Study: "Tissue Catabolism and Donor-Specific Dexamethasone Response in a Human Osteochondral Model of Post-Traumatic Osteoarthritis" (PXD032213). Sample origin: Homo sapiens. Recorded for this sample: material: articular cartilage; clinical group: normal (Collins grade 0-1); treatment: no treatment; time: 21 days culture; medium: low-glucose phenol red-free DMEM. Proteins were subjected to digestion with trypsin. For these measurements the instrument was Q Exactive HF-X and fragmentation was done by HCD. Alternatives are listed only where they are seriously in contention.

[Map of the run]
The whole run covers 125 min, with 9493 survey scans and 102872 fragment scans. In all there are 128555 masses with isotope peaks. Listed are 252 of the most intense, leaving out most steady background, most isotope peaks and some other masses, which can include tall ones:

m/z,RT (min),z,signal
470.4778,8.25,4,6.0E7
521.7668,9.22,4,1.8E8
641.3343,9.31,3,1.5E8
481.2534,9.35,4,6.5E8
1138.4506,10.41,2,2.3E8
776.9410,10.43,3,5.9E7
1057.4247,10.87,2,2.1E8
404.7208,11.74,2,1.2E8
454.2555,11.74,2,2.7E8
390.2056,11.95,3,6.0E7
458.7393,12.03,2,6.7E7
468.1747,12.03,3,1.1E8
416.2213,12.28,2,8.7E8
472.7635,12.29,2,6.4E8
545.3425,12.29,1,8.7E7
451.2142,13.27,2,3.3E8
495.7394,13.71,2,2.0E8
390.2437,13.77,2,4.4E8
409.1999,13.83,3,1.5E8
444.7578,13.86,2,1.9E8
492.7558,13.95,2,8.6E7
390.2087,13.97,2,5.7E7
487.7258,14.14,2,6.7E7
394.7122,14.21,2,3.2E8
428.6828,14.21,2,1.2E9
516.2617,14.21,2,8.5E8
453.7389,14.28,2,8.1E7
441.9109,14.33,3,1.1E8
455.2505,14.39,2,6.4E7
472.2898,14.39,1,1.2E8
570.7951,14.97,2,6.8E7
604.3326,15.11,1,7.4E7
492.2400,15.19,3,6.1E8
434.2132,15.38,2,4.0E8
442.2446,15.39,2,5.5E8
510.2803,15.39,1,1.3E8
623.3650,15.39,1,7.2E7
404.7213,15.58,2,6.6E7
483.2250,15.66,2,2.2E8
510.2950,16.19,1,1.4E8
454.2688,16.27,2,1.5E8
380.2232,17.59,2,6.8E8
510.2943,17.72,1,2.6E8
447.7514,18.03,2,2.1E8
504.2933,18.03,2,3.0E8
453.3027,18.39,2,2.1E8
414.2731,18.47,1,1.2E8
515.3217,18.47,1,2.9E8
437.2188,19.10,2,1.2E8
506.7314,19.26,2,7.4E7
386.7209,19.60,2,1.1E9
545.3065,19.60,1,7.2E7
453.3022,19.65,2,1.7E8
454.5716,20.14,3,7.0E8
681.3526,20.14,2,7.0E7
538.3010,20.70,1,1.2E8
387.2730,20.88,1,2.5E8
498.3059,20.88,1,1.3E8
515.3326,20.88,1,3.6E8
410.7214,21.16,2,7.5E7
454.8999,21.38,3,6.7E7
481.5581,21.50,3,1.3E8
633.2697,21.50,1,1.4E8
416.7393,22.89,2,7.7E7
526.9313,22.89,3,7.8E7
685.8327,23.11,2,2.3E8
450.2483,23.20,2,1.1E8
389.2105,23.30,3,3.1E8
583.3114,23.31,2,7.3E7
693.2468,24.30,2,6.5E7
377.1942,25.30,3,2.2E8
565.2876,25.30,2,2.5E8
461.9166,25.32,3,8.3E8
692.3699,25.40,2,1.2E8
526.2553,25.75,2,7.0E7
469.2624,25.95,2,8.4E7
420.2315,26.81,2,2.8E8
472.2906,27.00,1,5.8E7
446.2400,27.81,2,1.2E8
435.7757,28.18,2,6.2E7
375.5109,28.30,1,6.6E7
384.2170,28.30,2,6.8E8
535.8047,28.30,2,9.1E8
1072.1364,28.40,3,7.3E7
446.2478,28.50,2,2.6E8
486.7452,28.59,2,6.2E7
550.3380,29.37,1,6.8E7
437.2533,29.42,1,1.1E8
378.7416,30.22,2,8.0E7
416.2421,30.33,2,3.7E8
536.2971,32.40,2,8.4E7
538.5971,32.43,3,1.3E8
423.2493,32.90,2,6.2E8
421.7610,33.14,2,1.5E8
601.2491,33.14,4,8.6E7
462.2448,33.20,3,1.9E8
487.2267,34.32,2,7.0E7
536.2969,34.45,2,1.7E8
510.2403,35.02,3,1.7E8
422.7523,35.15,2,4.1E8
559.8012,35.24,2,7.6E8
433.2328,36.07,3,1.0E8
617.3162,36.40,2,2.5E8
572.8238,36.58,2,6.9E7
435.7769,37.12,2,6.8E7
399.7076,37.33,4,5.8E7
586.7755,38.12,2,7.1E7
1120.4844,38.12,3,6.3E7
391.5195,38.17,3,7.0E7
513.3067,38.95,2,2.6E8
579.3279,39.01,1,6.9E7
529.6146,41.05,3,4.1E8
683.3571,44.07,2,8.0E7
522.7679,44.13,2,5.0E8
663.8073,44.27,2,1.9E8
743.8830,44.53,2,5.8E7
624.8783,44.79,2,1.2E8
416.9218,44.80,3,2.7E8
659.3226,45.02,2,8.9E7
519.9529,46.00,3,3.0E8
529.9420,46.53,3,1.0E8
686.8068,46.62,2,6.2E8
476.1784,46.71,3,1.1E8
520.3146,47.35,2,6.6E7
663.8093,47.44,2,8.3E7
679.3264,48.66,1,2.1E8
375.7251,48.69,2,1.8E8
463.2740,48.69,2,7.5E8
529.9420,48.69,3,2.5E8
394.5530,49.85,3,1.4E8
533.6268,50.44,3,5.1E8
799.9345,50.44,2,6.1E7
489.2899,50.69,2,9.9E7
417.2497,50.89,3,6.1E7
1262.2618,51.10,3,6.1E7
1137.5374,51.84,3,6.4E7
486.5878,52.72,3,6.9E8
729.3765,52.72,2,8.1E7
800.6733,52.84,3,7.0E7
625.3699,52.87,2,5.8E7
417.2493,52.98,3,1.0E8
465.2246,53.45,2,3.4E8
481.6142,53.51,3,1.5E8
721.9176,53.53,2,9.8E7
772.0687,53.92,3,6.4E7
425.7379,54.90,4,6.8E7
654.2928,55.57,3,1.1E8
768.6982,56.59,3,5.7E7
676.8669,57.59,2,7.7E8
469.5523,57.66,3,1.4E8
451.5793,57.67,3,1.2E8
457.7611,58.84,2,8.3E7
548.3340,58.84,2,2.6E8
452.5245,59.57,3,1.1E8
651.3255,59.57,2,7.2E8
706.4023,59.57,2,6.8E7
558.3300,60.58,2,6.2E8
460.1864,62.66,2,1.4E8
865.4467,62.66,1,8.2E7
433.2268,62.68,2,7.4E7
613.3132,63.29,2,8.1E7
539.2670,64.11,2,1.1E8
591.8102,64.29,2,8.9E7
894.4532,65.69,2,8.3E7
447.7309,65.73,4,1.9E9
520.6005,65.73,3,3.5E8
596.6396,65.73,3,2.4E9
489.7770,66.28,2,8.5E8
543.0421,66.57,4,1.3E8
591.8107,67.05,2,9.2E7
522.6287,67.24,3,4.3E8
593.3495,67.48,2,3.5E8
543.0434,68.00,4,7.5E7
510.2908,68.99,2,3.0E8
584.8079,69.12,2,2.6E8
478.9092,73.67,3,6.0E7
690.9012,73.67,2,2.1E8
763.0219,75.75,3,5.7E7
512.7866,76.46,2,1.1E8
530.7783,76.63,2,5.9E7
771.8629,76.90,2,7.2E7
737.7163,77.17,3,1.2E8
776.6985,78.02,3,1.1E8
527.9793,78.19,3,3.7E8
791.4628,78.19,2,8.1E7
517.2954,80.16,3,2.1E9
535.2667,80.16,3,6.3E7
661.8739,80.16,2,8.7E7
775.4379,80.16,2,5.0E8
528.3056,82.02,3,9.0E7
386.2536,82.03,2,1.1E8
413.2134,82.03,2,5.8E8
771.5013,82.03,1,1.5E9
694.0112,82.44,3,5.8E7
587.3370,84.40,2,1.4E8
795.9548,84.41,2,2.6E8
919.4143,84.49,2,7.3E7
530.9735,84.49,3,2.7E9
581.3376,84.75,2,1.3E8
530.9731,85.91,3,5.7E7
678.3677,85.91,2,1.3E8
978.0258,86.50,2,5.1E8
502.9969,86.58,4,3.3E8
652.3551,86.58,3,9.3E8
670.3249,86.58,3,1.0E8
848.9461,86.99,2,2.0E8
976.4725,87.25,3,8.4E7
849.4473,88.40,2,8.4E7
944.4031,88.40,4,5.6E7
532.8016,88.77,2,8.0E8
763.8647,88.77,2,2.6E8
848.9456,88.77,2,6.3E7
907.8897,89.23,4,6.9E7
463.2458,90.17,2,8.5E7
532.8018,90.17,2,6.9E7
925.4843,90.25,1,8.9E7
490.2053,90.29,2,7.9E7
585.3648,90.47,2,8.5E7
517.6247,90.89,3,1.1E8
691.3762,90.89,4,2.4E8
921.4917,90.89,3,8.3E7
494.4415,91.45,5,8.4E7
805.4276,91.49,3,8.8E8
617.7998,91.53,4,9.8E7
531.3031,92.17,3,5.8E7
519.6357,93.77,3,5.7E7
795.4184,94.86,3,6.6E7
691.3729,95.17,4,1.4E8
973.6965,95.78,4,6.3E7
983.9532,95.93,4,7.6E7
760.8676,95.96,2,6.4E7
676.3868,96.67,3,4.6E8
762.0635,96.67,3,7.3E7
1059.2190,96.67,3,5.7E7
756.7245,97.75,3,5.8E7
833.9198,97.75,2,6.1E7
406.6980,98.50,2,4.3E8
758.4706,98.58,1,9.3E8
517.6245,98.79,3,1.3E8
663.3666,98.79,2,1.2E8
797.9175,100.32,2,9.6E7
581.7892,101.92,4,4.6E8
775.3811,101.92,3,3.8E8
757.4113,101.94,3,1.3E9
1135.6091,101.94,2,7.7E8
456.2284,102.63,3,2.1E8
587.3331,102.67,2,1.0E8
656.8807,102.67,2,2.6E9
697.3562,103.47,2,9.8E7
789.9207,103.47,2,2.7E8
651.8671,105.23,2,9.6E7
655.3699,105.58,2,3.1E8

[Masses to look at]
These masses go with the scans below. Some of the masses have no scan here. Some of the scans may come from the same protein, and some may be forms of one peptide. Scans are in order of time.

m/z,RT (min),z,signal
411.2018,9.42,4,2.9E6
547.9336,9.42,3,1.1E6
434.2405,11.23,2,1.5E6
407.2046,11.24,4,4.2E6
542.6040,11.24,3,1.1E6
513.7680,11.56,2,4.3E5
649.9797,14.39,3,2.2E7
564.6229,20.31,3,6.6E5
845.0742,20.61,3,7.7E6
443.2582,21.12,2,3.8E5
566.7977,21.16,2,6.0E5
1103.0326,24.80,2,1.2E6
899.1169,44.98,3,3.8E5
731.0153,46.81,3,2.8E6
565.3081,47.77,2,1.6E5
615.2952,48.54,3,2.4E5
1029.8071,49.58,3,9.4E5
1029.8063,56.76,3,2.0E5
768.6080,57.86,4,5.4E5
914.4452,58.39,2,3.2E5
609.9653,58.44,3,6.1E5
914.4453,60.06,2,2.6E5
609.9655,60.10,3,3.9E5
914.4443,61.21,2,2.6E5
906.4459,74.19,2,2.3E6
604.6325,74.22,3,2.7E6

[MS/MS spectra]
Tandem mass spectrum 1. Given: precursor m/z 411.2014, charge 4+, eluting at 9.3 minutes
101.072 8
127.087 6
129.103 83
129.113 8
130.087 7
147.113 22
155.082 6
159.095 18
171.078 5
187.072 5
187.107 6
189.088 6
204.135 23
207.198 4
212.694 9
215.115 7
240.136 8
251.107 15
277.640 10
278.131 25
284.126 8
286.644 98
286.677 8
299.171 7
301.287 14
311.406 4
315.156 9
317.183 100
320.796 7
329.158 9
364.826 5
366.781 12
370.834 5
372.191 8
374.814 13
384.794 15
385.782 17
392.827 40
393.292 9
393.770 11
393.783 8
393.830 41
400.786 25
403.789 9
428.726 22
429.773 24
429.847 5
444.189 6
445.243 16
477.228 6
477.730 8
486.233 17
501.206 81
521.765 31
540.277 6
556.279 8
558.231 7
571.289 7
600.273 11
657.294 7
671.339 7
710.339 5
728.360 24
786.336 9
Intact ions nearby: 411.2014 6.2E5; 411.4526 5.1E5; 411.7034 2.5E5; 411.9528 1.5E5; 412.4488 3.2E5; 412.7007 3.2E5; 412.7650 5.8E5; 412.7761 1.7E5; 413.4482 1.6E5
Fragment assignments:
- 127.087: int(GP-28)
- 129.103: y1-18
- 129.113: imm(R)
- 130.087: y1-17
- 147.113: y1
- 155.082: int(GP)
- 159.095: y3^2
- 171.078: int(P(ox)G)
- 187.072: int(GE)
- 187.107: y2-17
- 204.135: y2
- 251.107: b5^2
- 284.126: int(GPE)
- 299.171: y3-18
- 317.183: y3
- 329.158: b3
- 372.191: int(GEKG)
- 428.726: y9^2
- 445.243: y5
- 477.228: b10-18^2
- 486.233: b10^2
- 501.206: b5
- 521.765: y11^2
- 556.279: y6-18
- 571.289: y12^2
- 600.273: b6
- 657.294: b7
- 671.339: y7
- 710.339: y8-18
- 728.360: y8
- 786.336: b8
Suggested sequence: GDRGDVGEKGPEGAP(ox)GK - high, 90%

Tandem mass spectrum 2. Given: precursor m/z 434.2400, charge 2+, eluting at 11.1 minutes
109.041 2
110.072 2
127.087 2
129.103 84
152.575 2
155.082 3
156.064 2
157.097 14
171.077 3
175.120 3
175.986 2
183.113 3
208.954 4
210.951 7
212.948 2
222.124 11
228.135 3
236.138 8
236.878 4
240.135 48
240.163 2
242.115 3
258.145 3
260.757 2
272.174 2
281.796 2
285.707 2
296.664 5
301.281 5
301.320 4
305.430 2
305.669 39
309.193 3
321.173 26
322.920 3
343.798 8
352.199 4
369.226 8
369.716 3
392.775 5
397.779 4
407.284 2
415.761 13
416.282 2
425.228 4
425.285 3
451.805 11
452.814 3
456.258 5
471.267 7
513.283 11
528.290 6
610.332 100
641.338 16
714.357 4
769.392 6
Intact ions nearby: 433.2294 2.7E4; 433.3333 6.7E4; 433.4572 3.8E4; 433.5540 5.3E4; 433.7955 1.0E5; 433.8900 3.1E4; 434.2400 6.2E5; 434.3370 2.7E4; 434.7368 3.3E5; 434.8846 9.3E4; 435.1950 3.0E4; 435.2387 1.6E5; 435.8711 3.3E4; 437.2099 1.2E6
Fragment assignments:
- 127.087: int(PG-28)
- 155.082: int(PG)
- 175.120: y1
- 240.135: b2-18
- 242.115: int(PGS)
- 258.145: b2
- 272.174: y2
- 296.664: y6-18^2
- 305.669: y6^2
- 352.199: y3-17
- 369.226: y3
- 369.716: y7^2
- 425.228: precursor-18^2
- 456.258: y4
- 513.283: y5
- 610.332: y6
Suggested sequence: EKPGSPPR - very high, 99%

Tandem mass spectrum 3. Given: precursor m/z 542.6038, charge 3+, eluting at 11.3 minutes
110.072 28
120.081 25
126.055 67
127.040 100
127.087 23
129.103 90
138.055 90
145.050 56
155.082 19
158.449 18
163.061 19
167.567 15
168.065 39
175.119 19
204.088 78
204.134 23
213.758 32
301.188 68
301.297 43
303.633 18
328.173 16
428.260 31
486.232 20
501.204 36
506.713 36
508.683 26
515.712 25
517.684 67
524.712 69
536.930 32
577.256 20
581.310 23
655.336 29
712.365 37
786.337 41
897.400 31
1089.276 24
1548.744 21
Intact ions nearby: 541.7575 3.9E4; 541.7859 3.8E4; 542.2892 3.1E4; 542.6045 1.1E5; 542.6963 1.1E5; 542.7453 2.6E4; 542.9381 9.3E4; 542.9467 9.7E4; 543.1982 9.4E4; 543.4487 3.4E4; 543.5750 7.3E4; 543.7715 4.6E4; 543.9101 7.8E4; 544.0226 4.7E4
Compared with scan 1, the neutral mass is about 15.99 Da lighter. Recurring here: that scan's b5, b8, b10^2 and y2. Moved by the same mass: that scan's y3 to 301.188, y8 to 712.365.
Fragment assignments:
- 129.103: y1-18
- 204.134: y2
- 301.188: y3
- 328.173: y7^2
- 486.232: b10^2
- 501.204: b5
- 536.930: precursor-17^3
- 655.336: y7
- 712.365: y8
- 786.337: b8
- 897.400: b9-17
Suggested sequence: GDRGDVGEKGPEGAPGK - high, 90%

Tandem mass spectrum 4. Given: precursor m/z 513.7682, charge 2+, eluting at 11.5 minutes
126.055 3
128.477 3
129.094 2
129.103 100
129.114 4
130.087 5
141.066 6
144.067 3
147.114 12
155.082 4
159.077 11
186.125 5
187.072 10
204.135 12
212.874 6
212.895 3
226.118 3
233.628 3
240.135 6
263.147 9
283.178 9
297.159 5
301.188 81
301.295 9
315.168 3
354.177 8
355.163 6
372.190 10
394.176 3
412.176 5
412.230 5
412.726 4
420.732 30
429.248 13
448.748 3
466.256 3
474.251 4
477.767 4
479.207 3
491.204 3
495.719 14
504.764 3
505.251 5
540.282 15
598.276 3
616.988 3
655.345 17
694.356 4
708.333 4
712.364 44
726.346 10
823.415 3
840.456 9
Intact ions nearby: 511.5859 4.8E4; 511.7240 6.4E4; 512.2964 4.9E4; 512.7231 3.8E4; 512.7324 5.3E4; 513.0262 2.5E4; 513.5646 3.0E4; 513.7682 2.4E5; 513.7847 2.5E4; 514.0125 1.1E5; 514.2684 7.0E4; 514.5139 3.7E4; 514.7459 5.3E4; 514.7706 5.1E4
Compared with scan 3, this peptide measures about 599.27 Da lighter. The peaks in common include scan 3's y2, y3, y7 and y8. Shifted by that mass: that scan's b8 to 187.072 (b2 here).
Fragment assignments:
- 129.103: y1-18
- 130.087: y1-17
- 147.114: y1
- 155.082: int(GP)
- 159.077: a2
- 186.125: y2-18
- 187.072: b2
- 204.135: y2
- 226.118: b5-18^2
- 283.178: y3-18
- 297.159: b3-18
- 301.188: y3
- 315.168: b3
- 354.177: b4-18
- 355.163: b4-17
- 372.190: b4
- 420.732: y9^2
- 429.248: y5
- 504.764: precursor-18^2
- 505.251: precursor-17^2
- 540.282: y6-18
- 598.276: b6
- 655.345: y7
- 694.356: y8-18
- 708.333: b8-18
- 712.364: y8
- 726.346: b8
- 840.456: y9
Suggested sequence: GEKGPEGAPGK - very high, 99%

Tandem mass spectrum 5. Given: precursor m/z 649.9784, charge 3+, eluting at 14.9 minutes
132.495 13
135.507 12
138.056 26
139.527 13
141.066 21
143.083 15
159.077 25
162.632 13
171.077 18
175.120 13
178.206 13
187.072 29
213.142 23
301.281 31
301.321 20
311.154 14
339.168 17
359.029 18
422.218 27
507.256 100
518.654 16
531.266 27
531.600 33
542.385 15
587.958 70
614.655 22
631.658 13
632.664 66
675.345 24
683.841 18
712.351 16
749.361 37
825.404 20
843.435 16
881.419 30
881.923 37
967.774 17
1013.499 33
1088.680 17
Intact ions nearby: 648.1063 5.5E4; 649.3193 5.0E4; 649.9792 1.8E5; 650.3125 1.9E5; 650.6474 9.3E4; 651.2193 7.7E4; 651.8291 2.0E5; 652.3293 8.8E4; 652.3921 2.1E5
Fragment assignments:
- 159.077: a2
- 175.120: y1
- 187.072: b2
- 339.168: int(P(ox)GPA)
- 422.218: y8^2
- 507.256: y10^2
- 587.958: y19^3
- 675.345: y6
- 683.841: y14^2
- 712.351: y15^2
- 843.435: y8
- 1013.499: y10
Suggested sequence: GEP(ox)GPAGPQGAP(ox)GPAGEEGKR - very low, 35%

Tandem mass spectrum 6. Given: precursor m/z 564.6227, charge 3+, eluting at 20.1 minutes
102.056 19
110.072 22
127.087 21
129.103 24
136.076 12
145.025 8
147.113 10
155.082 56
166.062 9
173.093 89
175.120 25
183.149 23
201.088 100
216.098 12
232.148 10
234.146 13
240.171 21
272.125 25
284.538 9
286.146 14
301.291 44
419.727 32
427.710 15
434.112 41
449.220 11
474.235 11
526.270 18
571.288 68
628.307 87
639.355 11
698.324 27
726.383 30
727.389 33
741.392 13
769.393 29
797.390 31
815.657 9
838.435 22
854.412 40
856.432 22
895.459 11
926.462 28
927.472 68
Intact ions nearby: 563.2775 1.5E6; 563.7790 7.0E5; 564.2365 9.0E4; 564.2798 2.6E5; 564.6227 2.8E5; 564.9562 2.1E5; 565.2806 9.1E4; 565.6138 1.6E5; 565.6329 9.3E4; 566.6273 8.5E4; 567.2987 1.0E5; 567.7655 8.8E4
Fragment assignments:
- 102.056: imm(E)
- 175.120: y1
- 286.146: y5^2
- 419.727: y8^2
- 427.710: b10^2
- 474.235: y4
- 571.288: y5
- 628.307: y6
- 698.324: b8
- 741.392: y7
- 769.393: a9
- 797.390: b9
- 838.435: y8
- 854.412: b10
- 895.459: y9
Suggested sequence: GARGEP(ox)GGVGPIGPP(ox)GER - moderate, 65%

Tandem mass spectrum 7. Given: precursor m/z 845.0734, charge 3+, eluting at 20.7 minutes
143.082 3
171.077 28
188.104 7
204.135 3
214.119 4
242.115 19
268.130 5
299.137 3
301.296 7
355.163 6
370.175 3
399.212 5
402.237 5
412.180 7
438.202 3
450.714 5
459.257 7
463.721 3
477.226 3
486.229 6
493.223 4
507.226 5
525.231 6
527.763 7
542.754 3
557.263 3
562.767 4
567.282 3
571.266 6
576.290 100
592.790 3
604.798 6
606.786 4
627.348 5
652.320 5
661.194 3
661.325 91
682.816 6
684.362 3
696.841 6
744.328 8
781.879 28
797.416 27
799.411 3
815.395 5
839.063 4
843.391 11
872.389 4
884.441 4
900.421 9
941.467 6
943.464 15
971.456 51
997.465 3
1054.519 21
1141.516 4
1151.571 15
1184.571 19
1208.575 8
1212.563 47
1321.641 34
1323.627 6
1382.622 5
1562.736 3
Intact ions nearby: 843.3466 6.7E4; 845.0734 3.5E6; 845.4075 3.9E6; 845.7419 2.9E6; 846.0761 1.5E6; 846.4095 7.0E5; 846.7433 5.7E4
Fragment assignments:
- 143.082: int(P(ox)G-28)
- 171.077: int(P(ox)G)
- 204.135: y2
- 242.115: int(GAP(ox))
- 268.130: int(P(ox)GP)
- 299.137: int(GAP(ox)G)
- 355.163: int(P(ox)GAP(ox))
- 399.212: y9^2
- 402.237: y4
- 412.180: int(P(ox)GAP(ox)G)
- 438.202: int(P(ox)GPP(ox)G)
- 450.714: b10^2
- 459.257: y5
- 477.226: b11-18^2
- 486.229: b11^2
- 525.231: int(P(ox)GPP(ox)GS)
- 527.763: y12^2
- 542.754: b12^2
- 567.282: y13-18^2
- 571.266: b13^2
- 576.290: y13^2
- 604.798: y14^2
- 606.786: b14^2
- 627.348: y7
- 652.320: y15-18^2
- 661.325: y15^2
- 682.816: b16-18^2
- 684.362: y8
- 696.841: y16^2
- 744.328: b8
- 781.879: y18^2
- 797.416: y9
- 839.063: precursor-18^3
- 843.391: b9
- 884.441: y10
- 900.421: b10
- 941.467: y11
- 943.464: a11
- 971.456: b11
- 1054.519: y12
- 1141.516: b13
- 1151.571: y13
- 1184.571: a14
- 1212.563: b14
- 1321.641: y15
- 1382.622: b16
- 1562.736: y18
Suggested sequence: GDRGETGAVGAP(ox)GAP(ox)GPP(ox)GSP(ox)GPAGPTGK - high, 90%

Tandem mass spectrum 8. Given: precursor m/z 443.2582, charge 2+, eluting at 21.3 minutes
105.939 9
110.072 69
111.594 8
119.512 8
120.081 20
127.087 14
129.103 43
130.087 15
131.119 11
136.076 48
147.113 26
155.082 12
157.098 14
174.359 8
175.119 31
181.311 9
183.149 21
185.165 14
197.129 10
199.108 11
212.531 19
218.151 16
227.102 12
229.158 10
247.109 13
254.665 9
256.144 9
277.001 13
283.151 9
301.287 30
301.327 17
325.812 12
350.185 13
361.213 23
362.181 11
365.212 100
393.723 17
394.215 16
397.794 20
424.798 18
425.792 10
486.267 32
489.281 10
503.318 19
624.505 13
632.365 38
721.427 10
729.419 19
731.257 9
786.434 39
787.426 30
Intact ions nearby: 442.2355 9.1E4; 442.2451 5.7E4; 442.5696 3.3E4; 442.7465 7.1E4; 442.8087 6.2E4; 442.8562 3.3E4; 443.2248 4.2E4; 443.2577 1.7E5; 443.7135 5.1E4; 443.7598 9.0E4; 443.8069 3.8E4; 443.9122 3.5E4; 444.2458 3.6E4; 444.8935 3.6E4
Fragment assignments:
- 129.103: a2
- 130.087: y1-17
- 147.113: y1
- 157.098: b2
- 218.151: y2
- 365.212: y7^2
- 393.723: y8^2
- 503.318: y5
- 632.365: y6
- 729.419: y7
- 786.434: y8
Suggested sequence: VGPESVVAK - high, 95%

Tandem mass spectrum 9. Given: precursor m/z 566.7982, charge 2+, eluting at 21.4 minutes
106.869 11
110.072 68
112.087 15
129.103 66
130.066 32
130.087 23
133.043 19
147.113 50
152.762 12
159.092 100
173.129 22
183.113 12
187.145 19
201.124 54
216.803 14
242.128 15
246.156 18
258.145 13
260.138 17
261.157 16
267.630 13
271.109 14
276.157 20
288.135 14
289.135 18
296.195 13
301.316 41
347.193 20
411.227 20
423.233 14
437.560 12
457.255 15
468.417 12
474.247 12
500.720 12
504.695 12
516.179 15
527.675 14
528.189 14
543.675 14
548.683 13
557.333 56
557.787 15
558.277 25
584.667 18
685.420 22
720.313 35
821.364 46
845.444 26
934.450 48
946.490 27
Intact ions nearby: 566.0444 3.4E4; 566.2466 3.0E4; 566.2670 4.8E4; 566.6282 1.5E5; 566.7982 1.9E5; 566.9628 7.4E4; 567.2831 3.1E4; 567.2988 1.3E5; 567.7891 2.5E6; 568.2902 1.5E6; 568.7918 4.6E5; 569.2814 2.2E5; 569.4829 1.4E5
Fragment assignments:
- 129.103: y1-18
- 130.087: y1-17
- 133.043: imm(C(cam))
- 147.113: y1
- 159.092: imm(W)
- 258.145: y2-18
- 260.138: a2
- 276.157: y2
- 288.135: b2
- 347.193: y3
- 411.227: int(PIAE)
- 423.233: y7^2
- 557.333: y5
- 557.787: precursor-18^2
- 558.277: precursor-17^2
- 685.420: y6
- 845.444: y7
- 946.490: y8
Suggested sequence: WTC(cam)KPIAEK - very high, 99%

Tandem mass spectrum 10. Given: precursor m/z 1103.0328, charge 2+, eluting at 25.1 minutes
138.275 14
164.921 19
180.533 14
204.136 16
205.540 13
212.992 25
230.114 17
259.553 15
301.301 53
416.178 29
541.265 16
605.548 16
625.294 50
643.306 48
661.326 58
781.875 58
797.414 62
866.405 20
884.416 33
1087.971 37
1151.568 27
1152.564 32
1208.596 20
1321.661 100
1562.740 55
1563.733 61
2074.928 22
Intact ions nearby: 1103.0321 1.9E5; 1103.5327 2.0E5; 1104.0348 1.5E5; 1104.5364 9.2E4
Fragment assignments:
- 204.136: y2
- 230.114: int(TGA)
- 416.178: b5
- 625.294: b8-18
- 643.306: b8
- 661.326: y15^2
- 781.875: y18^2
- 797.414: y9
- 866.405: b11-18
- 884.416: b11
- 1151.568: y13
- 1152.564: y13 M+1
- 1208.596: y14
- 1321.661: y15
- 1562.740: y18
- 1563.733: y18 M+1
Suggested sequence: GETGAVGAP(ox)GAP(ox)GPP(ox)GSP(ox)GPAGPTGK - very low, 30%

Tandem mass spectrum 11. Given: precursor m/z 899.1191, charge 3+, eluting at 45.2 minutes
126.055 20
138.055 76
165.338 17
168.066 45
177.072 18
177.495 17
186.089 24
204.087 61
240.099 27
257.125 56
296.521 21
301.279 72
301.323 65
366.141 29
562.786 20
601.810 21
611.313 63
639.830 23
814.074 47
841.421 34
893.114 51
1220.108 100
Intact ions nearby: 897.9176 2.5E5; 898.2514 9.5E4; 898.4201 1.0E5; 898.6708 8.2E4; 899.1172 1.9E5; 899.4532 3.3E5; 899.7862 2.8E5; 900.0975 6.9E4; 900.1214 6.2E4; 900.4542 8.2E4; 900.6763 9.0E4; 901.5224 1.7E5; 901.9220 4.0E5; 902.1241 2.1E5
Fragment assignments:
- 186.089: b2
- 240.099: b3-17
- 257.125: b3
- 562.786: y12^2
- 611.313: y13^2
- 639.830: y14^2
- 841.421: y9
- 893.114: precursor-18^3
- 1220.108: y27^2
Suggested sequence: QGAPGASGDRGPP(ox)GPVGPP(ox)GLTGPAGEPGR - very low, 15%; alternatively QGAP(ox)GASGDRGPPGPVGPP(ox)GLTGPAGEPGR - very low, 15%

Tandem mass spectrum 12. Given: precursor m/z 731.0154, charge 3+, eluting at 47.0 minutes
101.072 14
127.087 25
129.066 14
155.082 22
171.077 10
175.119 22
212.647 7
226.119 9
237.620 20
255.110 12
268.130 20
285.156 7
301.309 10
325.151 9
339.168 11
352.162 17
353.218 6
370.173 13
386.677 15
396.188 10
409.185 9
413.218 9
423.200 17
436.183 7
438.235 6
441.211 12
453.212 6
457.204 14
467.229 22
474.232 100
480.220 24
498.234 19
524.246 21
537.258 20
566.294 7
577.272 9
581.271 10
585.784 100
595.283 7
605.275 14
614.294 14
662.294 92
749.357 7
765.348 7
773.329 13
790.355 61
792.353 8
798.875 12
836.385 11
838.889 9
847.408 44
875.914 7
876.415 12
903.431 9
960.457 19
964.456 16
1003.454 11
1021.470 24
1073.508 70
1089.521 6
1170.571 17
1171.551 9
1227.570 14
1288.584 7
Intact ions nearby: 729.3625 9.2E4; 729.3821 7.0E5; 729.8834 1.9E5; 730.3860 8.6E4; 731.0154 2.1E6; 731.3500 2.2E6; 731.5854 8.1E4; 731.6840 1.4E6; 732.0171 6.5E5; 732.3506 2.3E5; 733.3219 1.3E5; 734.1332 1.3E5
Fragment assignments:
- 101.072: a2
- 127.087: int(GP-28)
- 129.066: b2
- 155.082: int(GP)
- 171.077: int(P(ox)G)
- 175.119: y1
- 226.119: int(GPA)
- 237.620: y4^2
- 255.110: b4-18
- 268.130: int(GPP(ox))
- 325.151: int(GPP(ox)G)
- 339.168: int(AGPP(ox))
- 352.162: b5-18
- 370.173: b5
- 386.677: y7-18^2
- 396.188: int(QGPP(ox))
- 413.218: a6
- 423.200: b6-18
- 441.211: b6
- 457.204: y4-17
- 467.229: int(PP(ox)GAQ)
- 474.232: y4
- 480.220: b7-18
- 498.234: b7
- 524.246: int(PP(ox)GAQG)
- 537.258: y10^2
- 566.294: int(PP(ox)GLQG)
- 577.272: b8-18
- 585.784: y11^2
- 595.283: b8
- 605.275: y5
- 614.294: y12^2
- 662.294: y6
- 765.348: b10
- 773.329: y7-17
- 790.355: y7
- 798.875: y16^2
- 836.385: b11
- 838.889: y17-17^2
- 847.408: y17^2
- 875.914: y18^2
- 876.415: y18^2 M+1
- 903.431: y8
- 960.457: y9
- 964.456: b12
- 1003.454: b13-18
- 1021.470: b13
- 1073.508: y10
- 1170.571: y11
- 1227.570: y12
- 1288.584: b16
Suggested sequence: GASGPAGPP(ox)GAQGPP(ox)GLQGMP(ox)GER - moderate, 70%

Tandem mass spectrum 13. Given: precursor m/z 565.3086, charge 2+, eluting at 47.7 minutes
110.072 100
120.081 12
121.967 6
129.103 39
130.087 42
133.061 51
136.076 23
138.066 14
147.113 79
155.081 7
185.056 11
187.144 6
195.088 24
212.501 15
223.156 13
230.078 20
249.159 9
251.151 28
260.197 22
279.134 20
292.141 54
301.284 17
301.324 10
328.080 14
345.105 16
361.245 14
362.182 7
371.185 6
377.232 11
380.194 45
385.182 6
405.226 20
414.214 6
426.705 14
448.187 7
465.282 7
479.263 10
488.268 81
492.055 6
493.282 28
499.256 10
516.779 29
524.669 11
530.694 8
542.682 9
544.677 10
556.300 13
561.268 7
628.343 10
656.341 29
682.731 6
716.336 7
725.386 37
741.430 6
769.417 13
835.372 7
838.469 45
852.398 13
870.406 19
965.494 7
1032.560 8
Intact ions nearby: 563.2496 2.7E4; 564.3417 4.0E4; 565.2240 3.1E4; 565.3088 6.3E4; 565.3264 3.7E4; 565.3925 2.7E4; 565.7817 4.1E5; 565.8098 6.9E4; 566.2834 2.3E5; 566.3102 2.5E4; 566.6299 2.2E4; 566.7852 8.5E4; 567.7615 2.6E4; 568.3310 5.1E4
Fragment assignments:
- 110.072: imm(H)
- 129.103: y1-18
- 130.087: y1-17
- 136.076: imm(Y)
- 147.113: y1
- 155.081: b2
- 195.088: int(GH)
- 223.156: int(HL-28)
- 251.151: int(HL)
- 260.197: y2
- 292.141: b3
- 361.245: y3
- 377.232: a4
- 385.182: b7^2
- 405.226: b4
- 426.705: b8-18^2
- 479.263: y8-18^2
- 488.268: y8^2
- 516.779: y9^2
- 556.300: precursor-18^2
- 725.386: y6
- 838.469: y7
- 852.398: b8-18
- 870.406: b8
- 965.494: b9-18
- 1032.560: y9
Suggested sequence: PGHLNSYTIK - very high, 99%

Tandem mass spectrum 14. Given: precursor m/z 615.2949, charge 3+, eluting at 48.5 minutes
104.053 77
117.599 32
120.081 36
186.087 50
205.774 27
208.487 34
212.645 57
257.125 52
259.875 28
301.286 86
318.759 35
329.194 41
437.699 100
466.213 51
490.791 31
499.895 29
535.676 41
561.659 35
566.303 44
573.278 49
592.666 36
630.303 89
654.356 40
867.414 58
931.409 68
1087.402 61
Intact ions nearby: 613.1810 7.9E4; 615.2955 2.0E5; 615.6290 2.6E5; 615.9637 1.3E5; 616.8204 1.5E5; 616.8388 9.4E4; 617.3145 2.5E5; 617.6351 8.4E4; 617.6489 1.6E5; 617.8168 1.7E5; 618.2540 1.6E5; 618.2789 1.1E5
Fragment assignments:
- 104.053: imm(M)
- 186.087: b3
- 257.125: b4
- 329.194: y3
- 437.699: y8^2
- 466.213: y9^2
- 566.303: y6-64
- 573.278: y5
- 630.303: y6
- 654.356: b8
- 867.414: y9-64
- 931.409: y9
Suggested sequence: AGGAQLGVMQGPM(ox)GPM(ox)GPR - high, 90%

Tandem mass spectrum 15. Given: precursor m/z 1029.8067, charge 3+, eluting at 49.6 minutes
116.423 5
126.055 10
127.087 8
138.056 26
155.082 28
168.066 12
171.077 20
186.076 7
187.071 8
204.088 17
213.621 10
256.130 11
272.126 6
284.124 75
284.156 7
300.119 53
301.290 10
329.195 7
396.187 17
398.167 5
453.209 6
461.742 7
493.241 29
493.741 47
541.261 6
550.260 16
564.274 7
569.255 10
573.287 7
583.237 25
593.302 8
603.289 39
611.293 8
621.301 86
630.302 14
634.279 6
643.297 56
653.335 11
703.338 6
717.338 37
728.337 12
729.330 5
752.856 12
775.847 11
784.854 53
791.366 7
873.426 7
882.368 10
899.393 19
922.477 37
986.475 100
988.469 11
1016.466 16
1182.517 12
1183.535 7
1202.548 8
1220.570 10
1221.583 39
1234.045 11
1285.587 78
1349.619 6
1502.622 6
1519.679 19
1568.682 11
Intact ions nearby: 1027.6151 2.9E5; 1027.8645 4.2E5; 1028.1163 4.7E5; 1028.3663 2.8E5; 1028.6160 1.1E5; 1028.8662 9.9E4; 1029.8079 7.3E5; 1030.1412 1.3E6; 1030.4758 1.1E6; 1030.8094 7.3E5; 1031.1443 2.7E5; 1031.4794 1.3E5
Fragment assignments:
- 127.087: a2
- 155.082: b2
- 171.077: int(P(ox)G)
- 187.071: int(GE)
- 284.124: int(PGE)
- 300.119: int(GEP(ox))
- 329.195: y3
- 396.187: int(P(ox)GPQ)
- 398.167: int(NPGE)
- 453.209: int(P(ox)GPQG)
- 461.742: y10-64^2
- 493.241: b6
- 493.741: y10^2
- 550.260: b7
- 569.255: int(P(ox)GEP(ox)GV)
- 573.287: y5
- 583.237: int(PGEP(ox)GE)
- 593.302: a8
- 603.289: b8-18
- 611.293: y13-64^2
- 621.301: b8
- 630.302: y6
- 643.297: y13^2
- 653.335: y7-64
- 717.338: y7
- 752.856: y16-64^2
- 775.847: y16-18^2
- 784.854: y16^2
- 791.366: b10
- 873.426: y9
- 922.477: y10-64
- 986.475: y10
- 1016.466: b12
- 1202.548: b14-18
- 1220.570: b14
- 1221.583: y13-64
- 1234.045: y25^2
- 1285.587: y13
- 1519.679: b17
- 1568.682: y16
Suggested sequence: GPP(ox)GPAGAP(ox)GPQGFQGNPGEP(ox)GEP(ox)GVSGPM(ox)GPR - very low, 35%

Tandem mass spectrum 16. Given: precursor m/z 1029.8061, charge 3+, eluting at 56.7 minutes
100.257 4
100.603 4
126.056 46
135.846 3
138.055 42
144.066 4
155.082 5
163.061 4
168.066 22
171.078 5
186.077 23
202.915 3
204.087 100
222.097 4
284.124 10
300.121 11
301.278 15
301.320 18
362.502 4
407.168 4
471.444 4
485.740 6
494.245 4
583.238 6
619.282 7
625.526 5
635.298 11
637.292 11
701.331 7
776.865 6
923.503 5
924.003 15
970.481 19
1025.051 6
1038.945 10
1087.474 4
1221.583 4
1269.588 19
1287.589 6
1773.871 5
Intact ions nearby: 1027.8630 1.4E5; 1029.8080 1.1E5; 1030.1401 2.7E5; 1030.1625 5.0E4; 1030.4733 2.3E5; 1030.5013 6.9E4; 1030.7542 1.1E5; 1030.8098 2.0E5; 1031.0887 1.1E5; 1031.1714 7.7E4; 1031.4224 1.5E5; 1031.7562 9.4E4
Fragment assignments:
- 171.078: b2
- 284.124: b3
- 300.121: int(GEP(ox))
- 485.740: y10^2
- 583.238: int(PGEP(ox)GE)
- 619.282: b8-18
- 635.298: y13^2
- 637.292: b8
- 701.331: y7
- 776.865: y16^2
- 970.481: y10
- 1269.588: y13
Suggested sequence: GP(ox)P(ox)GPAGAP(ox)GPQGFQGNPGEP(ox)GEP(ox)GVSGPMGPR - very low, 25%; alternatively GPP(ox)GP(ox)AGAP(ox)GPQGFQGNPGEP(ox)GEP(ox)GVSGPMGPR - very low, 10%

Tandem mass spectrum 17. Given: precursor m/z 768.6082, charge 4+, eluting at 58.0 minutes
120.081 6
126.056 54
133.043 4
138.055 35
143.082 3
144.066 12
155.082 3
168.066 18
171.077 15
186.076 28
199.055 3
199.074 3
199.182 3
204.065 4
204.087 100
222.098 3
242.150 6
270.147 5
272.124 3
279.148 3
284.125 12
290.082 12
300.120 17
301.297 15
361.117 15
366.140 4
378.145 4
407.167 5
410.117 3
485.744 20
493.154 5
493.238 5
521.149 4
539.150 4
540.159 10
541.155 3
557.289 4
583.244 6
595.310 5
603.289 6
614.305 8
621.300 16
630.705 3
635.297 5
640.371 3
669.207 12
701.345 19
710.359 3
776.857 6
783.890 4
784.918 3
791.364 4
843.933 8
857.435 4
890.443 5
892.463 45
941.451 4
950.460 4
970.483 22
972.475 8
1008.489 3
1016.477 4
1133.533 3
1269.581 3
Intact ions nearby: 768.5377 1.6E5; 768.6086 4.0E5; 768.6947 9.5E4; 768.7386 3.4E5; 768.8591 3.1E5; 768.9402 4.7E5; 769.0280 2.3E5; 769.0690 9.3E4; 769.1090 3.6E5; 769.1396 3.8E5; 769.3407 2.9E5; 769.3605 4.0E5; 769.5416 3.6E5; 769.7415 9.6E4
Fragment assignments:
- 120.081: imm(F)
- 155.082: b2
- 270.147: int(P(ox)GV)
- 279.148: y5^2
- 284.125: int(PGE)
- 300.120: int(GEP(ox))
- 485.744: y10^2
- 493.238: b6
- 557.289: y5
- 603.289: b8-18
- 614.305: y6
- 621.300: b8
- 635.297: y13^2
- 701.345: y7
- 776.857: y16^2
- 791.364: b10
- 857.435: y9
- 970.483: y10
- 1016.477: b12
- 1269.581: y13
Suggested sequence: GPP(ox)GPAGAP(ox)GPQGFQGNPGEP(ox)GEP(ox)GVSGPMGPR - very low, 30%; alternatively GP(ox)PGPAGAP(ox)GPQGFQGNPGEP(ox)GEP(ox)GVSGPMGPR - very low, 5%

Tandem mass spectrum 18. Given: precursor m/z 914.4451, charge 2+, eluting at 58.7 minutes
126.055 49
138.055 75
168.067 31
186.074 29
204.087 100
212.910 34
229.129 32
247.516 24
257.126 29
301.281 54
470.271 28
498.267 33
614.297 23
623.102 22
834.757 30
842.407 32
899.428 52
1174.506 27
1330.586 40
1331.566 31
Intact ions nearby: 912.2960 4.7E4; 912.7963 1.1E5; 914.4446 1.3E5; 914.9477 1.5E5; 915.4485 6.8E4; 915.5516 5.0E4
Fragment assignments:
- 229.129: a4
- 257.126: b4
- 470.271: a6
- 498.267: b6
- 614.297: y6
- 842.407: y8
- 899.428: y9
- 1174.506: y11
- 1330.586: y13
Suggested sequence: AGGAQLGVM(ox)QGPMGPMGPR - high, 90%

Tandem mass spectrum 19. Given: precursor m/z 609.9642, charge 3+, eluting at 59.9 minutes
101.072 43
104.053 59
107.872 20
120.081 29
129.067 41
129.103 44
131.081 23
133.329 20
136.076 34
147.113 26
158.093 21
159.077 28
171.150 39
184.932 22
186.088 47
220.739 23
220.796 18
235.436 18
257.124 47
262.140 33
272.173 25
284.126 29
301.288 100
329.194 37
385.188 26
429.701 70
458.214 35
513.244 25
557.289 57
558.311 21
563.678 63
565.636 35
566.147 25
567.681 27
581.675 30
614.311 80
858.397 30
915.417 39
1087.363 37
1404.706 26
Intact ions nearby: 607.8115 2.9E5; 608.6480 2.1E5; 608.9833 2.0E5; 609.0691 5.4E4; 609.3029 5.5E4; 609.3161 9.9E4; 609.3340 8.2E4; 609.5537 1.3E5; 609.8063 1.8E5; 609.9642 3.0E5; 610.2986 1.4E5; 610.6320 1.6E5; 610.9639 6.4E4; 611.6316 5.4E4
Against scan 14, the neutral mass is about 15.99 Da lighter. The peaks in common include scan 14's b3, b4 and y3. Moved by the same mass, divided by the ion's charge: scan 14's y5 to 557.289, y6 to 614.311, y8^2 to 429.701, y9 to 915.417, y9^2 to 458.214.
Fragment assignments:
- 101.072: a2
- 104.053: imm(M)
- 129.067: b2
- 158.093: a3
- 186.088: b3
- 257.124: b4
- 272.173: y2
- 329.194: y3
- 385.188: b5
- 429.701: y8^2
- 458.214: y9^2
- 557.289: y5
- 614.311: y6
- 858.397: y8
- 915.417: y9
Suggested sequence: AGGAQLGVMQGPM(ox)GPMGPR - very high, 99%

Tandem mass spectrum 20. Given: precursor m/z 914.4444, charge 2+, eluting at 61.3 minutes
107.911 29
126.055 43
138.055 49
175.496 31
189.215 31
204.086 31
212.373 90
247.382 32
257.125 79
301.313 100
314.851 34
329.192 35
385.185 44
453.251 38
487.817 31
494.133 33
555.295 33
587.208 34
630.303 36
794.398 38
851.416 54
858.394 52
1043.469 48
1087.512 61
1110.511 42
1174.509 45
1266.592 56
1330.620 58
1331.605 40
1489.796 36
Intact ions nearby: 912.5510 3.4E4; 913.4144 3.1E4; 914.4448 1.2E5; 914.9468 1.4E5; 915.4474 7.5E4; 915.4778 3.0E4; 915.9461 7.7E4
The same neutral mass as scan 19, at another charge. A modification may sit on another residue here, which would move the fragments between the two sites. Shared peaks include that scan's b4, b5, y3 and y8.
Fragment assignments:
- 257.125: b4
- 329.192: y3
- 385.185: b5
- 555.295: b7
- 630.303: y6
- 794.398: y8-64
- 851.416: y9-64
- 858.394: y8
- 1043.469: y10
- 1110.511: y11-64
- 1174.509: y11
- 1330.620: y13
Suggested sequence: AGGAQLGVMQGPMGPM(ox)GPR - high, 95%; alternatively AGGAQLGVMQGPM(ox)GPMGPR - very low, 5%

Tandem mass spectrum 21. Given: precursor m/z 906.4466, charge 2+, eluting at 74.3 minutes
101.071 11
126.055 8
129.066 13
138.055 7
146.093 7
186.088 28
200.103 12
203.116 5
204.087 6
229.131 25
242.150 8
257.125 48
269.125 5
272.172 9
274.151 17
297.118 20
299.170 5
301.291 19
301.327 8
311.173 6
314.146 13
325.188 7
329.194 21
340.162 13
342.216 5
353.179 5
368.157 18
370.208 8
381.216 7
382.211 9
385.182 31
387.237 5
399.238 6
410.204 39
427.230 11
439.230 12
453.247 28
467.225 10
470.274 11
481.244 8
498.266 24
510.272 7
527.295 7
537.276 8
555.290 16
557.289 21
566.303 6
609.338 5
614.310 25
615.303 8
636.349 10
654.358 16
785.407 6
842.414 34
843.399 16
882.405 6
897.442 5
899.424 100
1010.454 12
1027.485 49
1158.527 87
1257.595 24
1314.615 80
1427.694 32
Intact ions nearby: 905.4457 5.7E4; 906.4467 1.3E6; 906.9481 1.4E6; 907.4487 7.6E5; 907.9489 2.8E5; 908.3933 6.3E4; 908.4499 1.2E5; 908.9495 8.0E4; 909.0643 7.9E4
Relative to scan 19, the neutral mass is about 15.99 Da lighter. The peaks in common include scan 19's b2, b3, b4, b5, y2, y3, y5 and y6. Moved by the same mass: that scan's y9 to 899.424.
Fragment assignments:
- 101.071: a2
- 129.066: b2
- 186.088: b3
- 200.103: int(AQ)
- 229.131: a4
- 242.150: int(QL)
- 257.125: b4
- 272.172: y2
- 299.170: int(QLG)
- 314.146: int(GGAQ)
- 329.194: y3
- 368.157: b5-17
- 370.208: int(GAQL)
- 385.182: b5
- 470.274: a6
- 481.244: b6-17
- 498.266: b6
- 527.295: a7
- 537.276: b7-18
- 555.290: b7
- 557.289: y5
- 614.310: y6
- 636.349: b8-18
- 654.358: b8
- 785.407: b9
- 882.405: y9-17
- 897.442: precursor-18^2
- 899.424: y9
- 1010.454: y10-17
- 1027.485: y10
- 1158.527: y11
- 1257.595: y12
- 1314.615: y13
- 1427.694: y14
Suggested sequence: AGGAQLGVMQGPMGPMGPR - very high, 99%

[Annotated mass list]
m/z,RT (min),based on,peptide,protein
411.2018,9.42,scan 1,GDRGDVGEKGPEGAP(ox)GK,COL2A1
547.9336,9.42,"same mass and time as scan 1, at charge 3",GDRGDVGEKGPEGAP(ox)GK,COL2A1
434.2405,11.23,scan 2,EKPGSPPR,FN1
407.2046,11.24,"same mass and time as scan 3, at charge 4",GDRGDVGEKGPEGAPGK,COL2A1
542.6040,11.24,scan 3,GDRGDVGEKGPEGAPGK,COL2A1
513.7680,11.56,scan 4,GEKGPEGAPGK,COL2A1
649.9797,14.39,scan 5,GEP(ox)GPAGPQGAP(ox)GPAGEEGKR (only a guess),"COL2A1, if the peptide is right"
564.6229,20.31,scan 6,GARGEP(ox)GGVGPIGPP(ox)GER (uncertain),"COL2A1, if the peptide is right"
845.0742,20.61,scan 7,GDRGETGAVGAP(ox)GAP(ox)GPP(ox)GSP(ox)GPAGPTGK,COL2A1
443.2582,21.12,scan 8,VGPESVVAK,TNXB
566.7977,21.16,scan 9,WTC(cam)KPIAEK,FN1
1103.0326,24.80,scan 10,GETGAVGAP(ox)GAP(ox)GPP(ox)GSP(ox)GPAGPTGK (only a guess),"COL2A1, if the peptide is right"
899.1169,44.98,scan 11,QGAPGASGDRGPP(ox)GPVGPP(ox)GLTGPAGEPGR (only a guess),"COL2A1, if the peptide is right"
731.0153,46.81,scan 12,GASGPAGPP(ox)GAQGPP(ox)GLQGMP(ox)GER (uncertain),"COL2A1, if the peptide is right"
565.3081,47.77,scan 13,PGHLNSYTIK,FN1
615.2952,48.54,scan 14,AGGAQLGVMQGPM(ox)GPM(ox)GPR,COL2A1
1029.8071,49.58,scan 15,GPP(ox)GPAGAP(ox)GPQGFQGNPGEP(ox)GEP(ox)GVSGPM(ox)GPR (only a guess),"COL2A1, if the peptide is right"
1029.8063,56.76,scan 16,GP(ox)P(ox)GPAGAP(ox)GPQGFQGNPGEP(ox)GEP(ox)GVSGPMGPR (only a guess),"COL2A1, if the peptide is right"
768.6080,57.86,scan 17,GPP(ox)GPAGAP(ox)GPQGFQGNPGEP(ox)GEP(ox)GVSGPMGPR (only a guess),"COL2A1, if the peptide is right"
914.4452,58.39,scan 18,AGGAQLGVM(ox)QGPMGPMGPR,COL2A1
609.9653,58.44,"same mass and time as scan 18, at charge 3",AGGAQLGVM(ox)QGPMGPMGPR,COL2A1
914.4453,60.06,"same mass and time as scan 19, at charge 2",AGGAQLGVMQGPM(ox)GPMGPR,COL2A1
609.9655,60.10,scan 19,AGGAQLGVMQGPM(ox)GPMGPR,COL2A1
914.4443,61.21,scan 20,AGGAQLGVMQGPMGPM(ox)GPR (site uncertain),COL2A1
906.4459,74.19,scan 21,AGGAQLGVMQGPMGPMGPR,COL2A1
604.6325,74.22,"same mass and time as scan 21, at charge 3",AGGAQLGVMQGPMGPMGPR,COL2A1

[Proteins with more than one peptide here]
- Scans 1, 3, 4, 7, 14, 18, 19, 20 and 21: 4 peptides of Collagen alpha-1(II) chain (COL2A1, P02458). These scans cover residues 191-209, 765-781 and 1056-1084 of its 1487 residues. Scans 5, 6, 10, 11, 12, 15, 16 and 17 may belong here too.
- Scans 2, 9 and 13: 3 peptides of Fibronectin (FN1, P02751). These scans cover residues 177-185, 660-669 and 2029-2036 of its 2477 residues.